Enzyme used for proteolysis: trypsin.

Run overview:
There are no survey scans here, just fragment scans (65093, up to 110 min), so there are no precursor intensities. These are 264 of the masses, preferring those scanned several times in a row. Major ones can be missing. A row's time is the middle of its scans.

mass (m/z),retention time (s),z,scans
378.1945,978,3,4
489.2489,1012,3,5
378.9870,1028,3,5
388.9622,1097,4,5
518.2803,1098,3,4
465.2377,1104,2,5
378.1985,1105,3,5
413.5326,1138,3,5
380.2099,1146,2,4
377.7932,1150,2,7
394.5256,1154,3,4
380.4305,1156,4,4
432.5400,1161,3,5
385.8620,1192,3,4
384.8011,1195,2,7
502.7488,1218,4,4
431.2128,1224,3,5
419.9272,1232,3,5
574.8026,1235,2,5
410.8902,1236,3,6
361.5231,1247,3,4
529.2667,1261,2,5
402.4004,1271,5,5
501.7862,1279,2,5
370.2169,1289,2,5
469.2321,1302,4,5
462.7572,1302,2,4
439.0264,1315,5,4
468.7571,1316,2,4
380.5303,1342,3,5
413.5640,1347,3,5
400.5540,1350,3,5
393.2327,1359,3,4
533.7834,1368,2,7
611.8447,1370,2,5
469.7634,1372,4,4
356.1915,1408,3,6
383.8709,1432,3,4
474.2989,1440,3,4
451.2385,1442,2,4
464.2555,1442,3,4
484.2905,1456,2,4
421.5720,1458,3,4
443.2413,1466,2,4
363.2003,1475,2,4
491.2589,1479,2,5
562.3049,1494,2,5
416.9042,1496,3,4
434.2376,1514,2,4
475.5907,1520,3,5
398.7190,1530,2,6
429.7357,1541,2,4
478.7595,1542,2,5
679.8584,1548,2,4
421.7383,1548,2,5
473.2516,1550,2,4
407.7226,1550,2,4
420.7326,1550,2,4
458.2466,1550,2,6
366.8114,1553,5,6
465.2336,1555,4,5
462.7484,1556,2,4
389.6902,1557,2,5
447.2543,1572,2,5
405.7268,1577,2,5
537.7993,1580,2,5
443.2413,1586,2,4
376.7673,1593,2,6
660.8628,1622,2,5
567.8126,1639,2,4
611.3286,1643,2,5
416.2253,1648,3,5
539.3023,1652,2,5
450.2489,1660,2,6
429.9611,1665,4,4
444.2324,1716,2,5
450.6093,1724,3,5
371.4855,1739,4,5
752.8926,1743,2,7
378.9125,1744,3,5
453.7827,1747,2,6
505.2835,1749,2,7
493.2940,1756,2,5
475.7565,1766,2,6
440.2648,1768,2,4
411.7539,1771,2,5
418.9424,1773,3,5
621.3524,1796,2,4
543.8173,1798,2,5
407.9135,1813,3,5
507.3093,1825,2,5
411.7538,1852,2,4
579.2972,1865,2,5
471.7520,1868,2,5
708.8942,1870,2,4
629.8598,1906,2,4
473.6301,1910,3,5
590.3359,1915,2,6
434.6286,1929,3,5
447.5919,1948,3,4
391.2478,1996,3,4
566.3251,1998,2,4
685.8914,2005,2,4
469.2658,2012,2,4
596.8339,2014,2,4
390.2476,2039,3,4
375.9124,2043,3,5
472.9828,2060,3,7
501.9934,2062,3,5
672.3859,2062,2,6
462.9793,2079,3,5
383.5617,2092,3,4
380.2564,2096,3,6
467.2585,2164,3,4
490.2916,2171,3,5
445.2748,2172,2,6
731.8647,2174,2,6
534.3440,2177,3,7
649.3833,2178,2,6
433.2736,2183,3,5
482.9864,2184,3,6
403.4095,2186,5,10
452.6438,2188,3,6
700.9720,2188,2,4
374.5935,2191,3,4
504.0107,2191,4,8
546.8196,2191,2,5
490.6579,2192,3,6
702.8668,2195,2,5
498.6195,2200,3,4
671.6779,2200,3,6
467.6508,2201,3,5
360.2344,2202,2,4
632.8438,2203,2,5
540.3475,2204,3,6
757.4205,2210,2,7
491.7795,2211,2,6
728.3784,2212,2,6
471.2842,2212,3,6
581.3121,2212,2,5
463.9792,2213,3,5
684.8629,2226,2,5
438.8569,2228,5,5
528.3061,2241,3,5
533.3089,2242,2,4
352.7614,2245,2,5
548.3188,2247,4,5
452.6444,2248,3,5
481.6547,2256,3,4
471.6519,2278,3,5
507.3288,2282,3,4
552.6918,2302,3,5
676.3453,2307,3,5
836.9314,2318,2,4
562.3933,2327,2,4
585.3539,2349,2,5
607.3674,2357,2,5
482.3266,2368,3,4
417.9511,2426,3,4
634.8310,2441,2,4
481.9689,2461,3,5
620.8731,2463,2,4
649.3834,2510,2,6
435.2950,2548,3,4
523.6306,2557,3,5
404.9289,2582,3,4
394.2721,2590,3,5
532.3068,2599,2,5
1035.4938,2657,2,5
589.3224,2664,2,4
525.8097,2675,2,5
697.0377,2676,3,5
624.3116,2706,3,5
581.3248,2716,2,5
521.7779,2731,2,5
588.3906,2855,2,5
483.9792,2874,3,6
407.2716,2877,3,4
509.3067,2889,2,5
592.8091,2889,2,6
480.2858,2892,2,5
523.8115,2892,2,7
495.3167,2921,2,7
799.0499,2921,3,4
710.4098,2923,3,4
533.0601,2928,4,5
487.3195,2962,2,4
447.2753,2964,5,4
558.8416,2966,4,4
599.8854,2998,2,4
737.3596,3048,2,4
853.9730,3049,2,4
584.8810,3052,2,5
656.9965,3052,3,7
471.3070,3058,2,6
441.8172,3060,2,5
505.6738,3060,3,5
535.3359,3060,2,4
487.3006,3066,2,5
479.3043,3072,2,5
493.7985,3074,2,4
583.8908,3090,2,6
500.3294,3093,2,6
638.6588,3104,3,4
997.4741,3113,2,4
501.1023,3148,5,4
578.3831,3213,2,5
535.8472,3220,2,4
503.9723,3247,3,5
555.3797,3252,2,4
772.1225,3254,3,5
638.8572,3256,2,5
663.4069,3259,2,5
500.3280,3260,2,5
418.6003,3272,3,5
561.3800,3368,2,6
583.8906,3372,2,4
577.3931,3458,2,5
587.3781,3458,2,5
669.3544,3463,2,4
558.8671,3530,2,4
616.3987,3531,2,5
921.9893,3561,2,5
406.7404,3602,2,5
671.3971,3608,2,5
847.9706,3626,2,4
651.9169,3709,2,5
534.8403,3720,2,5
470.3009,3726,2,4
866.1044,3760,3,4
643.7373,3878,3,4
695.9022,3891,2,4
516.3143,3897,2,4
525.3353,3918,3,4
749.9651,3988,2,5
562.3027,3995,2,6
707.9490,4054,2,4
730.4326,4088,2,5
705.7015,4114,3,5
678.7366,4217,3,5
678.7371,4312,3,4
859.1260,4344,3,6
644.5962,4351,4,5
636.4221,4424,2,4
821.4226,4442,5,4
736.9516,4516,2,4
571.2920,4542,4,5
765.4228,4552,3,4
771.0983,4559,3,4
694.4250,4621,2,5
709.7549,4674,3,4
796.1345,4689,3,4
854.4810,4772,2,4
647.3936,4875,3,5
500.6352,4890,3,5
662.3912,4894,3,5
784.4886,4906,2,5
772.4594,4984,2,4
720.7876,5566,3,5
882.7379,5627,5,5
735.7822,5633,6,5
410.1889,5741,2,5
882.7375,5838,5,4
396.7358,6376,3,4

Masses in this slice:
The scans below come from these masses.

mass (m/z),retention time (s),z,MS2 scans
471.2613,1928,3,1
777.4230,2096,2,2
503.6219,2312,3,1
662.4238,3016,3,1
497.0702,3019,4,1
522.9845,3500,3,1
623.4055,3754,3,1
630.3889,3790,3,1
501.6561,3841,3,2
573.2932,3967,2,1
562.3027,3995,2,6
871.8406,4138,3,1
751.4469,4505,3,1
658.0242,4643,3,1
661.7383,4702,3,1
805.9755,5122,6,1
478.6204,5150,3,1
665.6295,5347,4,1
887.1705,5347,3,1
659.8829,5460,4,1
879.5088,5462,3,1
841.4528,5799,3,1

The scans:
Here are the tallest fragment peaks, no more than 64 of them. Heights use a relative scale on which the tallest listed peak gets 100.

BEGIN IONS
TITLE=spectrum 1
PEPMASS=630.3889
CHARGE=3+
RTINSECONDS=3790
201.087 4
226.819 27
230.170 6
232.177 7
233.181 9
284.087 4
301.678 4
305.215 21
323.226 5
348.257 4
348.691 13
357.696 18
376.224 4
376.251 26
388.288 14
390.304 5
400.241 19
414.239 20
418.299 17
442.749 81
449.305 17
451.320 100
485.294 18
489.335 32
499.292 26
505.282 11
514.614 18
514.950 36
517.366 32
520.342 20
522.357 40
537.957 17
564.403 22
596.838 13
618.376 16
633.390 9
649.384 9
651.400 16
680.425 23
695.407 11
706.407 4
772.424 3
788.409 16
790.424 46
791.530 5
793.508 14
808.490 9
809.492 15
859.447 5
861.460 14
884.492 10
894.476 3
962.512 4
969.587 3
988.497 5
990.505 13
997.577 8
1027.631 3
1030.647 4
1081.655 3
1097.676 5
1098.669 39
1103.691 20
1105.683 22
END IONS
Peak assignments: [(451.320, "y1 +K(tmtpro)"), (680.425, "y3 +TQ"), (793.508, "y4 +I"), (499.292, "b2 +(tmtpro)-HG"), (357.696, "b5²⁺ +GTG"), (414.239, "b6²⁺ +L"), (884.492, "b7 +G"), (442.749, "b7²⁺"), (997.577, "b8 +L"), (348.691, "b5-H2O²⁺"), (305.215, "whole tag")]
Proposed peptides:
#1 (tmtpro)-HGGTGLGLVITQK(tmtpro), 0.98

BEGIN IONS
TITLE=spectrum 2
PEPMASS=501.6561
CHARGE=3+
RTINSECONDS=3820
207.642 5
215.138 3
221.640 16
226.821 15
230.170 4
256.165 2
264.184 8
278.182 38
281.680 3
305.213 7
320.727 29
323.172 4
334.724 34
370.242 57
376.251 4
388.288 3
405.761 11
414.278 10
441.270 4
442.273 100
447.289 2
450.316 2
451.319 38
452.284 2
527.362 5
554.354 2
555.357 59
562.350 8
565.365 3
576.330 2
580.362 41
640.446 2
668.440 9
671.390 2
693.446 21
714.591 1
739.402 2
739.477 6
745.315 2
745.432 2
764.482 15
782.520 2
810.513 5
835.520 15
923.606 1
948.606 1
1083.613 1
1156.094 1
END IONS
Peak assignments: [(451.319, "y1 +K(tmtpro)"), (580.362, "y2 +E"), (693.446, "y3 +L"), (764.482, "y4 +A"), (835.520, "y5 +A"), (948.606, "y6 +I"), (442.273, "b1 +(tmtpro)-H"), (221.640, "b1²⁺"), (555.357, "b2 +L"), (278.182, "b2²⁺"), (668.440, "b3 +I"), (334.724, "b3²⁺"), (739.477, "b4 +A"), (370.242, "b4²⁺"), (810.513, "b5 +A"), (405.761, "b5²⁺"), (923.606, "b6 +L"), (562.350, "y2-H2O"), (281.680, "y2-H2O²⁺"), (414.278, "a1"), (527.362, "a2"), (640.446, "a3"), (782.520, "a5"), (256.165, "internal-IAA"), (305.213, "whole tag")]
Proposed peptides:
#1 (tmtpro)-HLIAALEK(tmtpro), 0.99

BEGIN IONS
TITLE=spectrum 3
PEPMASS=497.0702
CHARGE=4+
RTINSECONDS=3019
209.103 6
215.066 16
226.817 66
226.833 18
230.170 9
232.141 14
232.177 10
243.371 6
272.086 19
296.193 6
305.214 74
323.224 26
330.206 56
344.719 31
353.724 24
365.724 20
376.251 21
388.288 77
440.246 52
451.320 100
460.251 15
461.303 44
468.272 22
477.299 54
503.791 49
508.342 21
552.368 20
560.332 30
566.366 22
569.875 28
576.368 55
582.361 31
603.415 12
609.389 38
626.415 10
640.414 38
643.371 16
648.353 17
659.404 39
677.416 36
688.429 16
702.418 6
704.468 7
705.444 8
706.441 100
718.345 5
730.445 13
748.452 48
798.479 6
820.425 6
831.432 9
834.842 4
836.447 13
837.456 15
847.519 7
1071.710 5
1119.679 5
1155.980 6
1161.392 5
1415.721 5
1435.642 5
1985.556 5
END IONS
Peak assignments: [(451.320, "y1 +K(tmtpro)"), (552.368, "y2 +T"), (609.389, "y3 +G"), (706.441, "y4 +P"), (353.724, "y4²⁺"), (569.875, "y5²⁺ +K(tmtpro)"), (376.251, "b1 +(tmtpro)-A"), (477.299, "b2 +T"), (576.368, "b3 +V"), (677.416, "b4 +T"), (748.452, "b5 +A"), (847.519, "b6 +V"), (640.414, "b7²⁺ +K(tmtpro)"), (296.193, "y3-H2O²⁺"), (688.429, "y4-H2O"), (344.719, "y4-H2O²⁺"), (659.404, "b4-H2O"), (730.445, "b5-H2O"), (603.415, "internal-AVK(tmtpro)"), (305.214, "whole tag")]
Proposed peptides:
#1 (tmtpro)-ATVTAVK(tmtpro)PGTK(tmtpro), 0.99

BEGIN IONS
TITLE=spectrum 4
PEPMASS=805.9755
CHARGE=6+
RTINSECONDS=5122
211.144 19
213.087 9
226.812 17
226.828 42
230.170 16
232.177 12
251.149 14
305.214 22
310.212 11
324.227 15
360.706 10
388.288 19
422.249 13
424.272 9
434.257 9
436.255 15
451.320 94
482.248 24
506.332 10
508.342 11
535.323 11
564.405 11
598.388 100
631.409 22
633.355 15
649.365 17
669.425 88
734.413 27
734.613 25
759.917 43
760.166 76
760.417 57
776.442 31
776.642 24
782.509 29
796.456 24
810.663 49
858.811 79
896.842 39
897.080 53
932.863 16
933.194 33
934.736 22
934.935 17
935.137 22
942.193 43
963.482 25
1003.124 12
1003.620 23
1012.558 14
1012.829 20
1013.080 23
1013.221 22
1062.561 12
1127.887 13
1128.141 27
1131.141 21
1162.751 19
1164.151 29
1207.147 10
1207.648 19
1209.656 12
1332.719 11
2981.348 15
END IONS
Peak assignments: [(451.320, "y1 +K(tmtpro)"), (598.388, "y2 +F"), (669.425, "y3 +A"), (782.509, "y4 +L"), (1162.751, "y8"), (897.080, "y11²⁺ +PTK(tmtpro)"), (1003.124, "y13²⁺ +PD"), (434.257, "b1 +(tmtpro)-E"), (633.355, "b3 +QA"), (858.811, "b14³⁺"), (942.193, "b16³⁺ +LH"), (310.212, "internal-PLV"), (631.409, "internal-PTK(tmtpro)"), (305.214, "whole tag"), (1003.620, "y13²⁺ 13C")]
Proposed peptides:
#1 (tmtpro)-EQALDITK(tmtpro)NEEK(tmtpro)FDLHPDPTK(tmtpro)PLVALAFK(tmtpro) selected as M+2, 0.85
#2 other, 0.15

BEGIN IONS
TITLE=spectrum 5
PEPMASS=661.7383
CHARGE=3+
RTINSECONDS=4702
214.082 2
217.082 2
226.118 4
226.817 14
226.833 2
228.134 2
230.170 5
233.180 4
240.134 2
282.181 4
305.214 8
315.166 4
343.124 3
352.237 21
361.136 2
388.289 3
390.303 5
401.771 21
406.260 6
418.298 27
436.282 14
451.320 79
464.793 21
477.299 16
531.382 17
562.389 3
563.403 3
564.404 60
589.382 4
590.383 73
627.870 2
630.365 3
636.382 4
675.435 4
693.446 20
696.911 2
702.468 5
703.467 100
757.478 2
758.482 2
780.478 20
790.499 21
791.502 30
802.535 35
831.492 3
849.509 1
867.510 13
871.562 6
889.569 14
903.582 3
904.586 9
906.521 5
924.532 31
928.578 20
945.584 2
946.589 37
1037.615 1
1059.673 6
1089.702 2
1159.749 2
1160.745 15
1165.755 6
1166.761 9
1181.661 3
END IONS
Peak assignments: [(451.320, "y1 +K(tmtpro)"), (564.404, "y2 +L"), (693.446, "y3 +E"), (780.478, "y4 +S"), (867.510, "y5 +S"), (924.532, "y6 +G"), (1037.615, "y7 +I"), (1181.661, "y9 +SG"), (406.260, "b1 +(tmtpro)-T"), (477.299, "b2 +A"), (590.383, "b3 +I"), (703.467, "b4 +L"), (802.535, "b5 +V"), (889.569, "b6 +S"), (946.589, "b7 +G"), (1059.673, "b8 +I"), (675.435, "y3-H2O"), (906.521, "y6-H2O"), (871.562, "b6-H2O"), (928.578, "b7-H2O"), (562.389, "a3"), (217.082, "internal-SE"), (228.134, "internal-GIG"), (315.166, "internal-SGIG"), (361.136, "internal-GSSE"), (305.214, "whole tag")]
Proposed peptides:
#1 (tmtpro)-TAILVSGIGSSELK(tmtpro), 0.99

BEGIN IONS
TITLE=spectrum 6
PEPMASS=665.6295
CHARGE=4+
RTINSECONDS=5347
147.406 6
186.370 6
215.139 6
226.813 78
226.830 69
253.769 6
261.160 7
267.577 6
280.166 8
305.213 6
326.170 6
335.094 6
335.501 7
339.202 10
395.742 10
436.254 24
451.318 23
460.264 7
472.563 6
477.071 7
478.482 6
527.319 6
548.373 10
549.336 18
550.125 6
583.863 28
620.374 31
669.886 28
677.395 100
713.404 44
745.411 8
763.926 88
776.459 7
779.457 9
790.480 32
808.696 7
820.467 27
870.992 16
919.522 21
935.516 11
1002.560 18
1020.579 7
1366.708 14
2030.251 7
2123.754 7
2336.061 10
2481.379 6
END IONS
Peak assignments: [(527.319, "y6²⁺"), (583.863, "y7²⁺ +L"), (669.886, "y9²⁺ +GD"), (713.404, "y10²⁺ +S"), (763.926, "y11²⁺ +T"), (820.467, "y12²⁺ +I"), (870.992, "y13²⁺ +T"), (935.516, "y14²⁺ +E"), (436.254, "b1 +(tmtpro)-M"), (549.336, "b2 +I"), (620.374, "b3 +A"), (677.395, "b4 +G"), (790.480, "b5 +L"), (919.522, "b6 +E"), (776.459, "y4-NH3"), (1002.560, "b7-H2O"), (215.139, "internal-TI"), (261.160, "internal-LF"), (305.213, "whole tag")]
Proposed peptides:
#1 (tmtpro)-MIAGLETITSGDLFIGEK(tmtpro)R, 0.99

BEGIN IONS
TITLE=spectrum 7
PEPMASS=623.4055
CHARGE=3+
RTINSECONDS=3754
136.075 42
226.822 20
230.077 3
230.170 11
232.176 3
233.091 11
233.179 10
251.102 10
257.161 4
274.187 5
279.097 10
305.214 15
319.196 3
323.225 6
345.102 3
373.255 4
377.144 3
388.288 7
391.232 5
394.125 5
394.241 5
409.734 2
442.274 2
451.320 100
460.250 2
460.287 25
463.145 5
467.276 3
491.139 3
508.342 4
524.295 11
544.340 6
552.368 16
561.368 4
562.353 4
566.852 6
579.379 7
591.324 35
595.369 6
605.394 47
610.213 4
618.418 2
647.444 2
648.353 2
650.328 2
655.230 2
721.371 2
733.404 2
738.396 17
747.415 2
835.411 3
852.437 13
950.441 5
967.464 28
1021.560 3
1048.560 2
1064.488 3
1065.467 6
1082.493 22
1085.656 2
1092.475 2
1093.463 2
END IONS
Peak assignments: -
Proposed peptides: unassigned

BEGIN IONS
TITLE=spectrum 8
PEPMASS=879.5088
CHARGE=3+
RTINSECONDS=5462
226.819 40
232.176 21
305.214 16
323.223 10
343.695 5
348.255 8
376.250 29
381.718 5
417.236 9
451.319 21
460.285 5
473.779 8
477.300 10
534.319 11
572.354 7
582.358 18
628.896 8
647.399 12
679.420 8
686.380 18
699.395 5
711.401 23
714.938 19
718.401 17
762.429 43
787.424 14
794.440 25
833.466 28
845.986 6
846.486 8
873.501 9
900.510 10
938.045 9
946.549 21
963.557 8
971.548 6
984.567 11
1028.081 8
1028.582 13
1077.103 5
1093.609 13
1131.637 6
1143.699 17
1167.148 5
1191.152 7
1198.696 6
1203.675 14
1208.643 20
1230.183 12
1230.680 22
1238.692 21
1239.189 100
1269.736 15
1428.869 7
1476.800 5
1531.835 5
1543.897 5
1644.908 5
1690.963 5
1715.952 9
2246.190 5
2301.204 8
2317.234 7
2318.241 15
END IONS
Peak assignments: [(451.319, "y1 +K(tmtpro)"), (582.358, "y2 +M"), (711.401, "y3 +E"), (1143.699, "y4 +K(tmtpro)"), (572.354, "y4²⁺"), (628.896, "y5²⁺ +I"), (679.420, "y6²⁺ +T"), (1428.869, "y7 +A"), (714.938, "y7²⁺"), (1543.897, "y8 +D"), (1690.963, "y9 +F"), (845.986, "y9²⁺"), (938.045, "y11²⁺ +AL"), (376.250, "b1 +(tmtpro)-A"), (477.300, "b2 +T"), (534.319, "b3 +G"), (647.399, "b4 +L"), (762.429, "b5 +D"), (833.466, "b6 +A"), (946.549, "b7 +L"), (1093.609, "b8 +F"), (1208.643, "b9 +D"), (963.557, "b13²⁺"), (1028.081, "b14²⁺ +E"), (348.255, "a1"), (873.501, "p-H2O³⁺"), (305.214, "whole tag"), (846.486, "y9²⁺ 13C"), (1028.582, "b14²⁺ 13C")]
Proposed peptides:
#1 (tmtpro)-ATGLDALFDATIK(tmtpro)EMK(tmtpro), 0.65
#2 (tmtpro)-ATGLDALFDATLK(tmtpro)EMK(tmtpro), 0.35

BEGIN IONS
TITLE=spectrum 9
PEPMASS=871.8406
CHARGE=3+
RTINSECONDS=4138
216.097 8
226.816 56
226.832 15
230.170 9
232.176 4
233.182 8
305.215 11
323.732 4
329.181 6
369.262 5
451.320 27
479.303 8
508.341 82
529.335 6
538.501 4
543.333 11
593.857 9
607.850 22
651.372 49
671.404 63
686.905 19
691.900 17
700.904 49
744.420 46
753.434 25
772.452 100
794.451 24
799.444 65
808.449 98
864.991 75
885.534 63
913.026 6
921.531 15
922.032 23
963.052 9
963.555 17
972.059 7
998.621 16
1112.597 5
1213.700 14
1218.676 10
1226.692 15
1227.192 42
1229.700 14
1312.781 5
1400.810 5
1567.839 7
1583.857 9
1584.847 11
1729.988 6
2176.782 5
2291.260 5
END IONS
Peak assignments: [(451.320, "y1 +K(tmtpro)"), (508.341, "y2 +G"), (671.404, "y3 +Y"), (772.452, "y4 +T"), (885.534, "y5 +I"), (998.621, "y6 +I"), (1213.700, "y8 +SQ"), (1312.781, "y9 +V"), (369.262, "b1²⁺ +(tmtpro)-K(tmtpro)"), (479.303, "b3²⁺ +YG"), (543.333, "b4²⁺ +Q"), (607.850, "b5²⁺ +E"), (651.372, "b6²⁺ +S"), (1400.810, "b7 +V"), (700.904, "b7²⁺"), (744.420, "b8²⁺ +S"), (808.449, "b9²⁺ +Q"), (864.991, "b10²⁺ +I"), (921.531, "b11²⁺ +I"), (972.059, "b12²⁺ +T"), (691.900, "b7-H2O²⁺"), (799.444, "b9-H2O²⁺"), (913.026, "b11-NH3²⁺"), (963.052, "b12-H2O²⁺"), (216.097, "internal-SQ"), (329.181, "internal-SQI"), (305.215, "whole tag"), (922.032, "b11²⁺ 13C"), (963.555, "b12-H2O²⁺ 13C")]
Proposed peptides:
#1 (tmtpro)-K(tmtpro)YGQESVSQIITYGK(tmtpro), 0.99

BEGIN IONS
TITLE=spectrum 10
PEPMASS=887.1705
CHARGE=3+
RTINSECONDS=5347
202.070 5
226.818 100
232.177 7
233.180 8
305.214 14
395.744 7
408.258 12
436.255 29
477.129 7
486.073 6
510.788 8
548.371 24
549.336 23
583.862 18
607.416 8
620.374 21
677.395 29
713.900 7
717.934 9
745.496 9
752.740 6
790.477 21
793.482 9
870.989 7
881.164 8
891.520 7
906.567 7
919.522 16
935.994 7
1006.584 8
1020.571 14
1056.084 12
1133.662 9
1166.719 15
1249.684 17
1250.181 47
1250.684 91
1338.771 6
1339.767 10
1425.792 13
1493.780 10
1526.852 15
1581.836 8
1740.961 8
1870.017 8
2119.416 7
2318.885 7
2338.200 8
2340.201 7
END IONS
The same neutral mass as scan 6, at another charge and at about the same time. The peaks in common include that scan's b1, b2, b3, b4, b5, b6, y7²⁺ and y13²⁺.
Peak assignments: [(607.416, "y2 +K(tmtpro)R"), (793.482, "y4 +GE"), (906.567, "y5 +I"), (1166.719, "y7 +LF"), (583.862, "y7²⁺"), (1338.771, "y9 +GD"), (1425.792, "y10 +S"), (1526.852, "y11 +T"), (1740.961, "y13 +TI"), (870.989, "y13²⁺"), (1870.017, "y14 +E"), (1056.084, "y17²⁺ +AGL"), (436.255, "b1 +(tmtpro)-M"), (549.336, "b2 +I"), (620.374, "b3 +A"), (677.395, "b4 +G"), (790.477, "b5 +L"), (919.522, "b6 +E"), (1020.571, "b7 +T"), (1133.662, "b8 +I"), (1493.780, "b12"), (408.258, "a1"), (881.164, "p-H2O³⁺"), (305.214, "whole tag"), (1339.767, "y9 13C")]
Proposed peptides:
#1 (tmtpro)-MIAGLETITSGDLFIGEK(tmtpro)R, 0.99

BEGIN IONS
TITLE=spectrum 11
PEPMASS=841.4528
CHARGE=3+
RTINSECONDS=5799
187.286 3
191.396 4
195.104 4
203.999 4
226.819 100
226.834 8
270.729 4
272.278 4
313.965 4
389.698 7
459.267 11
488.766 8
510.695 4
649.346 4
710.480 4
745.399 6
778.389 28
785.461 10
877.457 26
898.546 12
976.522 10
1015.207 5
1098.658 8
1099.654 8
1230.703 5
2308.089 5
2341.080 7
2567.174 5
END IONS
Peak assignments: [(459.267, "y4"), (785.461, "y7 +NLV"), (898.546, "y8 +L"), (1098.658, "y10 +SL"), (649.346, "b3 +(tmtpro)-TEN"), (778.389, "b4 +E"), (877.457, "b5 +V"), (976.522, "b6 +V"), (1099.654, "y10 13C")]
Proposed peptides:
#1 (tmtpro)-TENEVVETSMSLLNLVVANR, 0.90

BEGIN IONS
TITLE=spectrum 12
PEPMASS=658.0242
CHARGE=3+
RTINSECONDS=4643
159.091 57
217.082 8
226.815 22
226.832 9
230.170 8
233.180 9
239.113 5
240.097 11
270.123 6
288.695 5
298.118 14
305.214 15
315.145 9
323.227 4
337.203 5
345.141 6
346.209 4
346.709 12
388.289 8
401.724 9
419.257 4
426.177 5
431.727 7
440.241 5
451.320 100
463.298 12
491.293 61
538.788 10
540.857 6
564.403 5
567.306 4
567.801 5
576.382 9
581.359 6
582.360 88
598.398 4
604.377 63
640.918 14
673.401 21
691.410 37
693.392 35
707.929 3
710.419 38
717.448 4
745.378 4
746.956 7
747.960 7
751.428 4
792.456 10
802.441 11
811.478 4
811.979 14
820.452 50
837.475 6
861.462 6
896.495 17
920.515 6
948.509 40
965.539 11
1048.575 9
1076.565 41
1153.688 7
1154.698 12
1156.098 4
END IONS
Peak assignments: [(451.320, "y1 +K(tmtpro)"), (582.360, "y2 +M"), (710.419, "y3 +Q"), (896.495, "y4 +W"), (491.293, "b1 +(tmtpro)-W"), (604.377, "b2 +I"), (691.410, "b3 +S"), (820.452, "b4 +E"), (948.509, "b5 +Q"), (1076.565, "b6 +Q"), (693.392, "y3-NH3"), (440.241, "y4-NH3²⁺"), (673.401, "b3-H2O"), (802.441, "b4-H2O"), (463.298, "a1"), (576.382, "a2"), (792.456, "a4"), (920.515, "a5"), (1048.575, "a6"), (217.082, "internal-SE"), (315.145, "internal-QW"), (345.141, "internal-SEQ"), (159.091, "immonium W"), (305.214, "whole tag")]
Proposed peptides:
#1 (tmtpro)-WISEQQWQMK(tmtpro), 0.99

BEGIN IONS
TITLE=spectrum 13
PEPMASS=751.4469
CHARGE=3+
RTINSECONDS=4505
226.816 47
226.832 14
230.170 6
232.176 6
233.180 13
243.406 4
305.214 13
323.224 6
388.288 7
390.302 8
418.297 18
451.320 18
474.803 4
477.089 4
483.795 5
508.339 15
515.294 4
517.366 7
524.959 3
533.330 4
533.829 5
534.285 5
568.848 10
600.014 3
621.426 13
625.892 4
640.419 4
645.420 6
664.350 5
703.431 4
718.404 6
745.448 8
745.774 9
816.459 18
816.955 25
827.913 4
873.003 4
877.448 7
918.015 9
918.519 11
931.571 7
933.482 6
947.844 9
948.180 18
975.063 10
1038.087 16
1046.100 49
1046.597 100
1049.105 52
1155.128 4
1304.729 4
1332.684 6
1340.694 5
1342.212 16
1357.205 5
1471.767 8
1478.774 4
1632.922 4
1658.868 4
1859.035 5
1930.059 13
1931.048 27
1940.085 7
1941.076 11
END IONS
Peak assignments: [(451.320, "y1 +K(tmtpro)"), (508.339, "y2 +G"), (621.426, "y3 +L"), (1304.729, "y9"), (918.015, "y13²⁺"), (418.297, "b1 +(tmtpro)-I"), (517.366, "b2 +V"), (645.420, "b3 +Q"), (474.803, "b5²⁺ +FR"), (816.459, "b11²⁺"), (873.003, "b12²⁺ +L"), (931.571, "b5-NH3"), (390.302, "a1"), (745.448, "p-H2O³⁺"), (745.774, "p-NH3³⁺"), (305.214, "whole tag"), (816.955, "b11²⁺ 13C"), (918.519, "y13²⁺ 13C")]
Proposed peptides:
#1 (tmtpro)-IVQFRPLTQEDLGK(tmtpro), 0.95

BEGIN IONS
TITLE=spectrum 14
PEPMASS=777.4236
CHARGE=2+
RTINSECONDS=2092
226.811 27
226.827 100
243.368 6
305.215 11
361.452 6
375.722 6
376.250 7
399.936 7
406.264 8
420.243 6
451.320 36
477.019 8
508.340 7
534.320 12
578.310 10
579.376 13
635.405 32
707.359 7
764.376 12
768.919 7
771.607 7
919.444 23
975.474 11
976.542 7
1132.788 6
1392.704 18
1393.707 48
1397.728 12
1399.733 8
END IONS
Peak assignments: [(451.320, "y1 +K(tmtpro)"), (508.340, "y2 +G"), (579.376, "y3 +A"), (976.542, "y7"), (376.250, "b1 +(tmtpro)-A"), (578.310, "b3 +SD"), (707.359, "b4 +Q(deam)"), (764.376, "b5 +G"), (975.474, "b7 +PN"), (768.919, "p-NH3²⁺"), (305.215, "whole tag")]
Proposed peptides:
#1 (tmtpro)-ASDQ(deam)GPNAGK(tmtpro), 0.98

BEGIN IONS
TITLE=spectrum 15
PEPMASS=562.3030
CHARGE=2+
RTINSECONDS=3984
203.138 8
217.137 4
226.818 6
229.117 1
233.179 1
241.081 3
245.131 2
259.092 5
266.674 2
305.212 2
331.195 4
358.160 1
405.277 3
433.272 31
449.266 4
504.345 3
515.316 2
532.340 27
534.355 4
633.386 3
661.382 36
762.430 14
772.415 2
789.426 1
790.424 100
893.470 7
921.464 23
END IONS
Peak assignments: [(203.138, "y2 +LA"), (433.272, "b1 +(tmtpro)-Q"), (532.340, "b2 +V"), (661.382, "b3 +E"), (790.424, "b4 +E"), (921.464, "b5 +M"), (515.316, "b2-NH3"), (772.415, "b4-H2O"), (405.277, "a1"), (504.345, "a2"), (633.386, "a3"), (762.430, "a4"), (893.470, "a5"), (217.137, "internal-ML-CO"), (229.117, "internal-VE"), (241.081, "internal-EE-H2O"), (245.131, "internal-ML"), (259.092, "internal-EE"), (358.160, "internal-VEE"), (305.212, "whole tag")]
Proposed peptides:
#1 (tmtpro)-QVEEMLA, 0.95

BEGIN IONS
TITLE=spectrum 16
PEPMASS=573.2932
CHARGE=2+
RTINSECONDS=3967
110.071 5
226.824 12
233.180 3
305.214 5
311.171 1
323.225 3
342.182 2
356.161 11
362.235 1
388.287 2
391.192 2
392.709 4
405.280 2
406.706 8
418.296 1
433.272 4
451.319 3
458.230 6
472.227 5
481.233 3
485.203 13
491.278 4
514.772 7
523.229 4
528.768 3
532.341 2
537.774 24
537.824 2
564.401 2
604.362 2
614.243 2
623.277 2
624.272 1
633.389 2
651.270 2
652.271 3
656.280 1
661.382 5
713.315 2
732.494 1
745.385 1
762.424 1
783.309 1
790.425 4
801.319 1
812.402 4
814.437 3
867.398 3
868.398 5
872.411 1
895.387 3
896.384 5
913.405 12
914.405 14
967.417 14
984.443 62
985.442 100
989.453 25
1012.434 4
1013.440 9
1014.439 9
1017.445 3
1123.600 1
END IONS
Peak assignments: [(485.203, "y4"), (614.243, "y5 +E"), (713.315, "y6 +V"), (433.272, "b1 +(tmtpro)-Q"), (532.341, "b2 +V"), (661.382, "b3 +E"), (812.402, "b4 +E(na)"), (405.280, "a1"), (633.389, "a3"), (305.214, "whole tag")]
Proposed peptides:
#1 (tmtpro)-QVEEMLA + a sodium ion in place of a proton (+21.982 Da) (site open), 0.40
#2 other, 0.60

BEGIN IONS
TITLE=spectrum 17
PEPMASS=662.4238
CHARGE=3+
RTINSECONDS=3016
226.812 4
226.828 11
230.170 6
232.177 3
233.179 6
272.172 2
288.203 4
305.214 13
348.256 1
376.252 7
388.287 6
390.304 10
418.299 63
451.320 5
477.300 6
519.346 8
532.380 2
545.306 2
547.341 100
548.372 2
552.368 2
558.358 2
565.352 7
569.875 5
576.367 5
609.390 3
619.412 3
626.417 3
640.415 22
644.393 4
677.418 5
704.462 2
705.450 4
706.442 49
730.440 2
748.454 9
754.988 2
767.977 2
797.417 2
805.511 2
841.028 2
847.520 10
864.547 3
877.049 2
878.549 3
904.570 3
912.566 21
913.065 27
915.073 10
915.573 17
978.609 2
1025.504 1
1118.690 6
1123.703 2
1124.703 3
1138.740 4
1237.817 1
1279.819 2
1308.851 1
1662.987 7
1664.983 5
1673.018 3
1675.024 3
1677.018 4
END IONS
The same neutral mass as scan 3, in a different charge state and at about the same time. Recurring here: scan 3's b5, b6, b7²⁺, y1, y2, y3, y4 and y5²⁺.
Peak assignments: [(451.320, "y1 +K(tmtpro)"), (552.368, "y2 +T"), (609.390, "y3 +G"), (706.442, "y4 +P"), (1138.740, "y5 +K(tmtpro)"), (569.875, "y5²⁺"), (1237.817, "y6 +V"), (619.412, "y6²⁺"), (1308.851, "y7 +A"), (705.450, "y8²⁺ +T"), (754.988, "y9²⁺ +V"), (805.511, "y10²⁺ +T"), (376.252, "b1 +(tmtpro)-A"), (477.300, "b2 +T"), (576.367, "b3 +V"), (677.418, "b4 +T"), (748.454, "b5 +A"), (847.520, "b6 +V"), (1279.819, "b7 +K(tmtpro)"), (640.415, "b7²⁺"), (767.977, "b10²⁺ +PGT"), (558.358, "b3-H2O"), (730.440, "b5-H2O"), (348.256, "a1"), (548.372, "a3"), (704.462, "internal-TAVK(tmtpro)"), (305.214, "whole tag")]
Proposed peptides:
#1 (tmtpro)-ATVTAVK(tmtpro)PGTK(tmtpro), 0.99

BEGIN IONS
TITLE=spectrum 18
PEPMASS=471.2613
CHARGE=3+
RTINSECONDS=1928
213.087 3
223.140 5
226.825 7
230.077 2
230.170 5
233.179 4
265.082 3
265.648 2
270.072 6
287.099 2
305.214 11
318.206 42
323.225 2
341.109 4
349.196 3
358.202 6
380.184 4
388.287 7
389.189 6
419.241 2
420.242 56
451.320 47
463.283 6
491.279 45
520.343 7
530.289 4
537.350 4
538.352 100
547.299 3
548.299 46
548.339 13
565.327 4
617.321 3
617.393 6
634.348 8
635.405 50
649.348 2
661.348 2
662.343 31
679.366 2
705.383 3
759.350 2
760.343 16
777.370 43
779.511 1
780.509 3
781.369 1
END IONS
Peak assignments: [(451.320, "y1 +K(tmtpro)"), (538.352, "y2 +S"), (635.405, "y3 +P"), (318.206, "y3²⁺"), (420.242, "b1 +(tmtpro)-D"), (491.279, "b2 +A"), (548.299, "b3 +G"), (662.343, "b4 +N"), (777.370, "b5 +D"), (520.343, "y2-H2O"), (617.393, "y3-H2O"), (530.289, "b3-H2O"), (760.343, "b5-NH3"), (463.283, "a2"), (634.348, "a4"), (213.087, "internal-DP"), (230.077, "internal-ND"), (287.099, "internal-GND"), (305.214, "whole tag")]
Proposed peptides:
#1 (tmtpro)-DAGNDPSK(tmtpro), 0.99

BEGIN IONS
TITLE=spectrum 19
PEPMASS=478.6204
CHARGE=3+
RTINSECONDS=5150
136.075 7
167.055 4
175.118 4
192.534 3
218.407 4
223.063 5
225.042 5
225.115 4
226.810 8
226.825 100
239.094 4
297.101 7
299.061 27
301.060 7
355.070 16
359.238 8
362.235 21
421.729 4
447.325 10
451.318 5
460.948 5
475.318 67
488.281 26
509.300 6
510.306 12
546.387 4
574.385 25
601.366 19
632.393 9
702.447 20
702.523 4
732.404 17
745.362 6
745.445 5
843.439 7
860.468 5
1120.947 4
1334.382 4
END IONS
Peak assignments: [(175.118, "y1 +R"), (359.238, "y3 +LA"), (488.281, "y4 +E"), (601.366, "y5 +I"), (732.404, "y6 +M"), (860.468, "y7 +Q"), (362.235, "b1 +(tmtpro)-G"), (475.318, "b2 +L"), (574.385, "b3 +V"), (702.447, "b4 +Q"), (843.439, "y7-NH3"), (421.729, "y7-H2O²⁺"), (447.325, "a2"), (546.387, "a3")]
Proposed peptides:
#1 (tmtpro)-GLVQMIELAR, 0.99

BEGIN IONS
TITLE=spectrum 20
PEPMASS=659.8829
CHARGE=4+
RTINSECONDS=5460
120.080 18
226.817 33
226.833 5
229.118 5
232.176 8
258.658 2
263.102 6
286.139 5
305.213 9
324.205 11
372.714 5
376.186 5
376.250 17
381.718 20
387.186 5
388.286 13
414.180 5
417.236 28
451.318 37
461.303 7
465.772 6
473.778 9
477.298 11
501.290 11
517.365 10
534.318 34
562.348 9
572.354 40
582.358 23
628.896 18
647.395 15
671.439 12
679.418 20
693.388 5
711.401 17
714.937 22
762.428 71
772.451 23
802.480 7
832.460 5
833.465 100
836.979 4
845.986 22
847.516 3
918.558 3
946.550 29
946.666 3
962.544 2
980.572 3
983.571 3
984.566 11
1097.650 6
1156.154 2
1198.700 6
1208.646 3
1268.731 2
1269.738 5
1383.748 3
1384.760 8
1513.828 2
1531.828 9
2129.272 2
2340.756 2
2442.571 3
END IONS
Peak assignments: [(451.318, "y1 +K(tmtpro)"), (582.358, "y2 +M"), (711.401, "y3 +E"), (572.354, "y4²⁺ +K(tmtpro)"), (628.896, "y5²⁺ +I"), (679.418, "y6²⁺ +T"), (714.937, "y7²⁺ +A"), (772.451, "y8²⁺ +D"), (845.986, "y9²⁺ +F"), (376.250, "b1 +(tmtpro)-A"), (477.298, "b2 +T"), (534.318, "b3 +G"), (762.428, "b5 +LD"), (833.465, "b6 +A"), (946.550, "b7 +L"), (1208.646, "b9 +FD"), (693.388, "y3-H2O"), (836.979, "y9-H2O²⁺"), (918.558, "a7"), (229.118, "internal-LD"), (263.102, "internal-FD"), (286.139, "internal-GLD"), (376.186, "internal-LFD"), (387.186, "internal-TGLD"), (562.348, "internal-K(tmtpro)E"), (120.080, "immonium F"), (305.213, "whole tag")]
Proposed peptides:
#1 (tmtpro)-ATGLDALFDATIK(tmtpro)EMK(tmtpro), 0.65
#2 (tmtpro)-ATGLDALFDATLK(tmtpro)EMK(tmtpro), 0.35

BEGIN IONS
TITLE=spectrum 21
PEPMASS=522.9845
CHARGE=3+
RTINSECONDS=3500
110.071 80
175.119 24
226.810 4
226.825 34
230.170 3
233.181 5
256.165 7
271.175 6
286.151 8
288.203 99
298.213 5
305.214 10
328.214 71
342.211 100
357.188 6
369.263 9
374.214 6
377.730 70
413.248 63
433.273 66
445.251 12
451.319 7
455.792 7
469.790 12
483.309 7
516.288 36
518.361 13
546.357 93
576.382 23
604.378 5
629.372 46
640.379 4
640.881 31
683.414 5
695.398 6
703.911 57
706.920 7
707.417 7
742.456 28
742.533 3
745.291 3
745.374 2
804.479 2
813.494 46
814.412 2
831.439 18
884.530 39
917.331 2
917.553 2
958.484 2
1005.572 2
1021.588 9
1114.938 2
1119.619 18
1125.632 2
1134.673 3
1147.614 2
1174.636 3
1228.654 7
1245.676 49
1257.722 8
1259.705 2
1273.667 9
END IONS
Peak assignments: [(175.119, "y1 +R"), (374.214, "y3 +AQ"), (445.251, "y4 +A"), (516.288, "y5 +A"), (629.372, "y6 +L"), (742.456, "y7 +L"), (813.494, "y8 +A"), (884.530, "y9 +A"), (1021.588, "y10 +H"), (1134.673, "y11 +L"), (433.273, "b1 +(tmtpro)-Q"), (546.357, "b2 +L"), (683.414, "b3 +H"), (342.211, "b3²⁺"), (377.730, "b4²⁺ +A"), (413.248, "b5²⁺ +A"), (469.790, "b6²⁺ +L"), (286.151, "y2-NH3"), (357.188, "y3-NH3"), (518.361, "a2"), (256.165, "internal-AAL"), (298.213, "internal-ALL"), (110.071, "immonium H"), (305.214, "whole tag")]
Proposed peptides:
#1 (tmtpro)-QLHAALLAAAQR, 0.99

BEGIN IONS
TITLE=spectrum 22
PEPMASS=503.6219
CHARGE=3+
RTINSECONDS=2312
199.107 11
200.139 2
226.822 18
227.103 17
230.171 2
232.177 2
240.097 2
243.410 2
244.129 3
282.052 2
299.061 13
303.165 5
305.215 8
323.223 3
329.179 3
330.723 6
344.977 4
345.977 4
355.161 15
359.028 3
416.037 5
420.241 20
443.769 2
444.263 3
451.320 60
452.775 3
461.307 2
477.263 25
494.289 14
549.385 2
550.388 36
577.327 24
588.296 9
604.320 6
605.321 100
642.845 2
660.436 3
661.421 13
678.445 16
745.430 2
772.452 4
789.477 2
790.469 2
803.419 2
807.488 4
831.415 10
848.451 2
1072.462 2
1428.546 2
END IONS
Peak assignments: [(451.320, "y1 +K(tmtpro)"), (550.388, "y2 +V"), (678.445, "y3 +Q"), (807.488, "y4 +E"), (452.775, "y5²⁺ +P"), (420.241, "b1 +(tmtpro)-N(deam)"), (477.263, "b2 +G"), (605.321, "b3 +Q"), (831.415, "b5 +PE"), (660.436, "y3-H2O"), (661.421, "y3-NH3"), (789.477, "y4-H2O"), (790.469, "y4-NH3"), (443.769, "y5-H2O²⁺"), (444.263, "y5-NH3²⁺"), (588.296, "b3-NH3"), (577.327, "a3"), (803.419, "a5"), (199.107, "internal-PE-CO"), (227.103, "internal-PE"), (355.161, "internal-QPE"), (305.215, "whole tag")]
Proposed peptides:
#1 (tmtpro)-N(deam)GQPEQVK(tmtpro), 0.99

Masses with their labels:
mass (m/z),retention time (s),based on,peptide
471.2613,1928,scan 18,(tmtpro)-DAGNDPSK(tmtpro)
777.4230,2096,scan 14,(tmtpro)-ASDQ(deam)GPNAGK(tmtpro)
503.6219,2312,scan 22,(tmtpro)-N(deam)GQPEQVK(tmtpro)
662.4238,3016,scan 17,(tmtpro)-ATVTAVK(tmtpro)PGTK(tmtpro)
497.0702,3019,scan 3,(tmtpro)-ATVTAVK(tmtpro)PGTK(tmtpro)
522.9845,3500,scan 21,(tmtpro)-QLHAALLAAAQR
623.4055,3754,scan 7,unassigned
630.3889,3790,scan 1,(tmtpro)-HGGTGLGLVITQK(tmtpro)
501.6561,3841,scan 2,(tmtpro)-HLIAALEK(tmtpro)
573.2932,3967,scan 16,(tmtpro)-QVEEMLA with a sodium ion in place of a proton (+21.982 Da); the site is not settled (only a guess)
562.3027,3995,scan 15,(tmtpro)-QVEEMLA
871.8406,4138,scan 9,(tmtpro)-K(tmtpro)YGQESVSQIITYGK(tmtpro)
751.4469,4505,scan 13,(tmtpro)-IVQFRPLTQEDLGK(tmtpro)
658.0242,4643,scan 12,(tmtpro)-WISEQQWQMK(tmtpro)
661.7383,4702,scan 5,(tmtpro)-TAILVSGIGSSELK(tmtpro)
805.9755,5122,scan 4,(tmtpro)-EQALDITK(tmtpro)NEEK(tmtpro)FDLHPDPTK(tmtpro)PLVALAFK(tmtpro) selected as M+2
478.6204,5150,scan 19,(tmtpro)-GLVQMIELAR
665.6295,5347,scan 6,(tmtpro)-MIAGLETITSGDLFIGEK(tmtpro)R
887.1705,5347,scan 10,(tmtpro)-MIAGLETITSGDLFIGEK(tmtpro)R
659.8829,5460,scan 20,(tmtpro)-ATGLDALFDATIK(tmtpro)EMK(tmtpro) (I or L uncertain)
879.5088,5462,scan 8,(tmtpro)-ATGLDALFDATIK(tmtpro)EMK(tmtpro) (I or L uncertain)
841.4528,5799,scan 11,(tmtpro)-TENEVVETSMSLLNLVVANR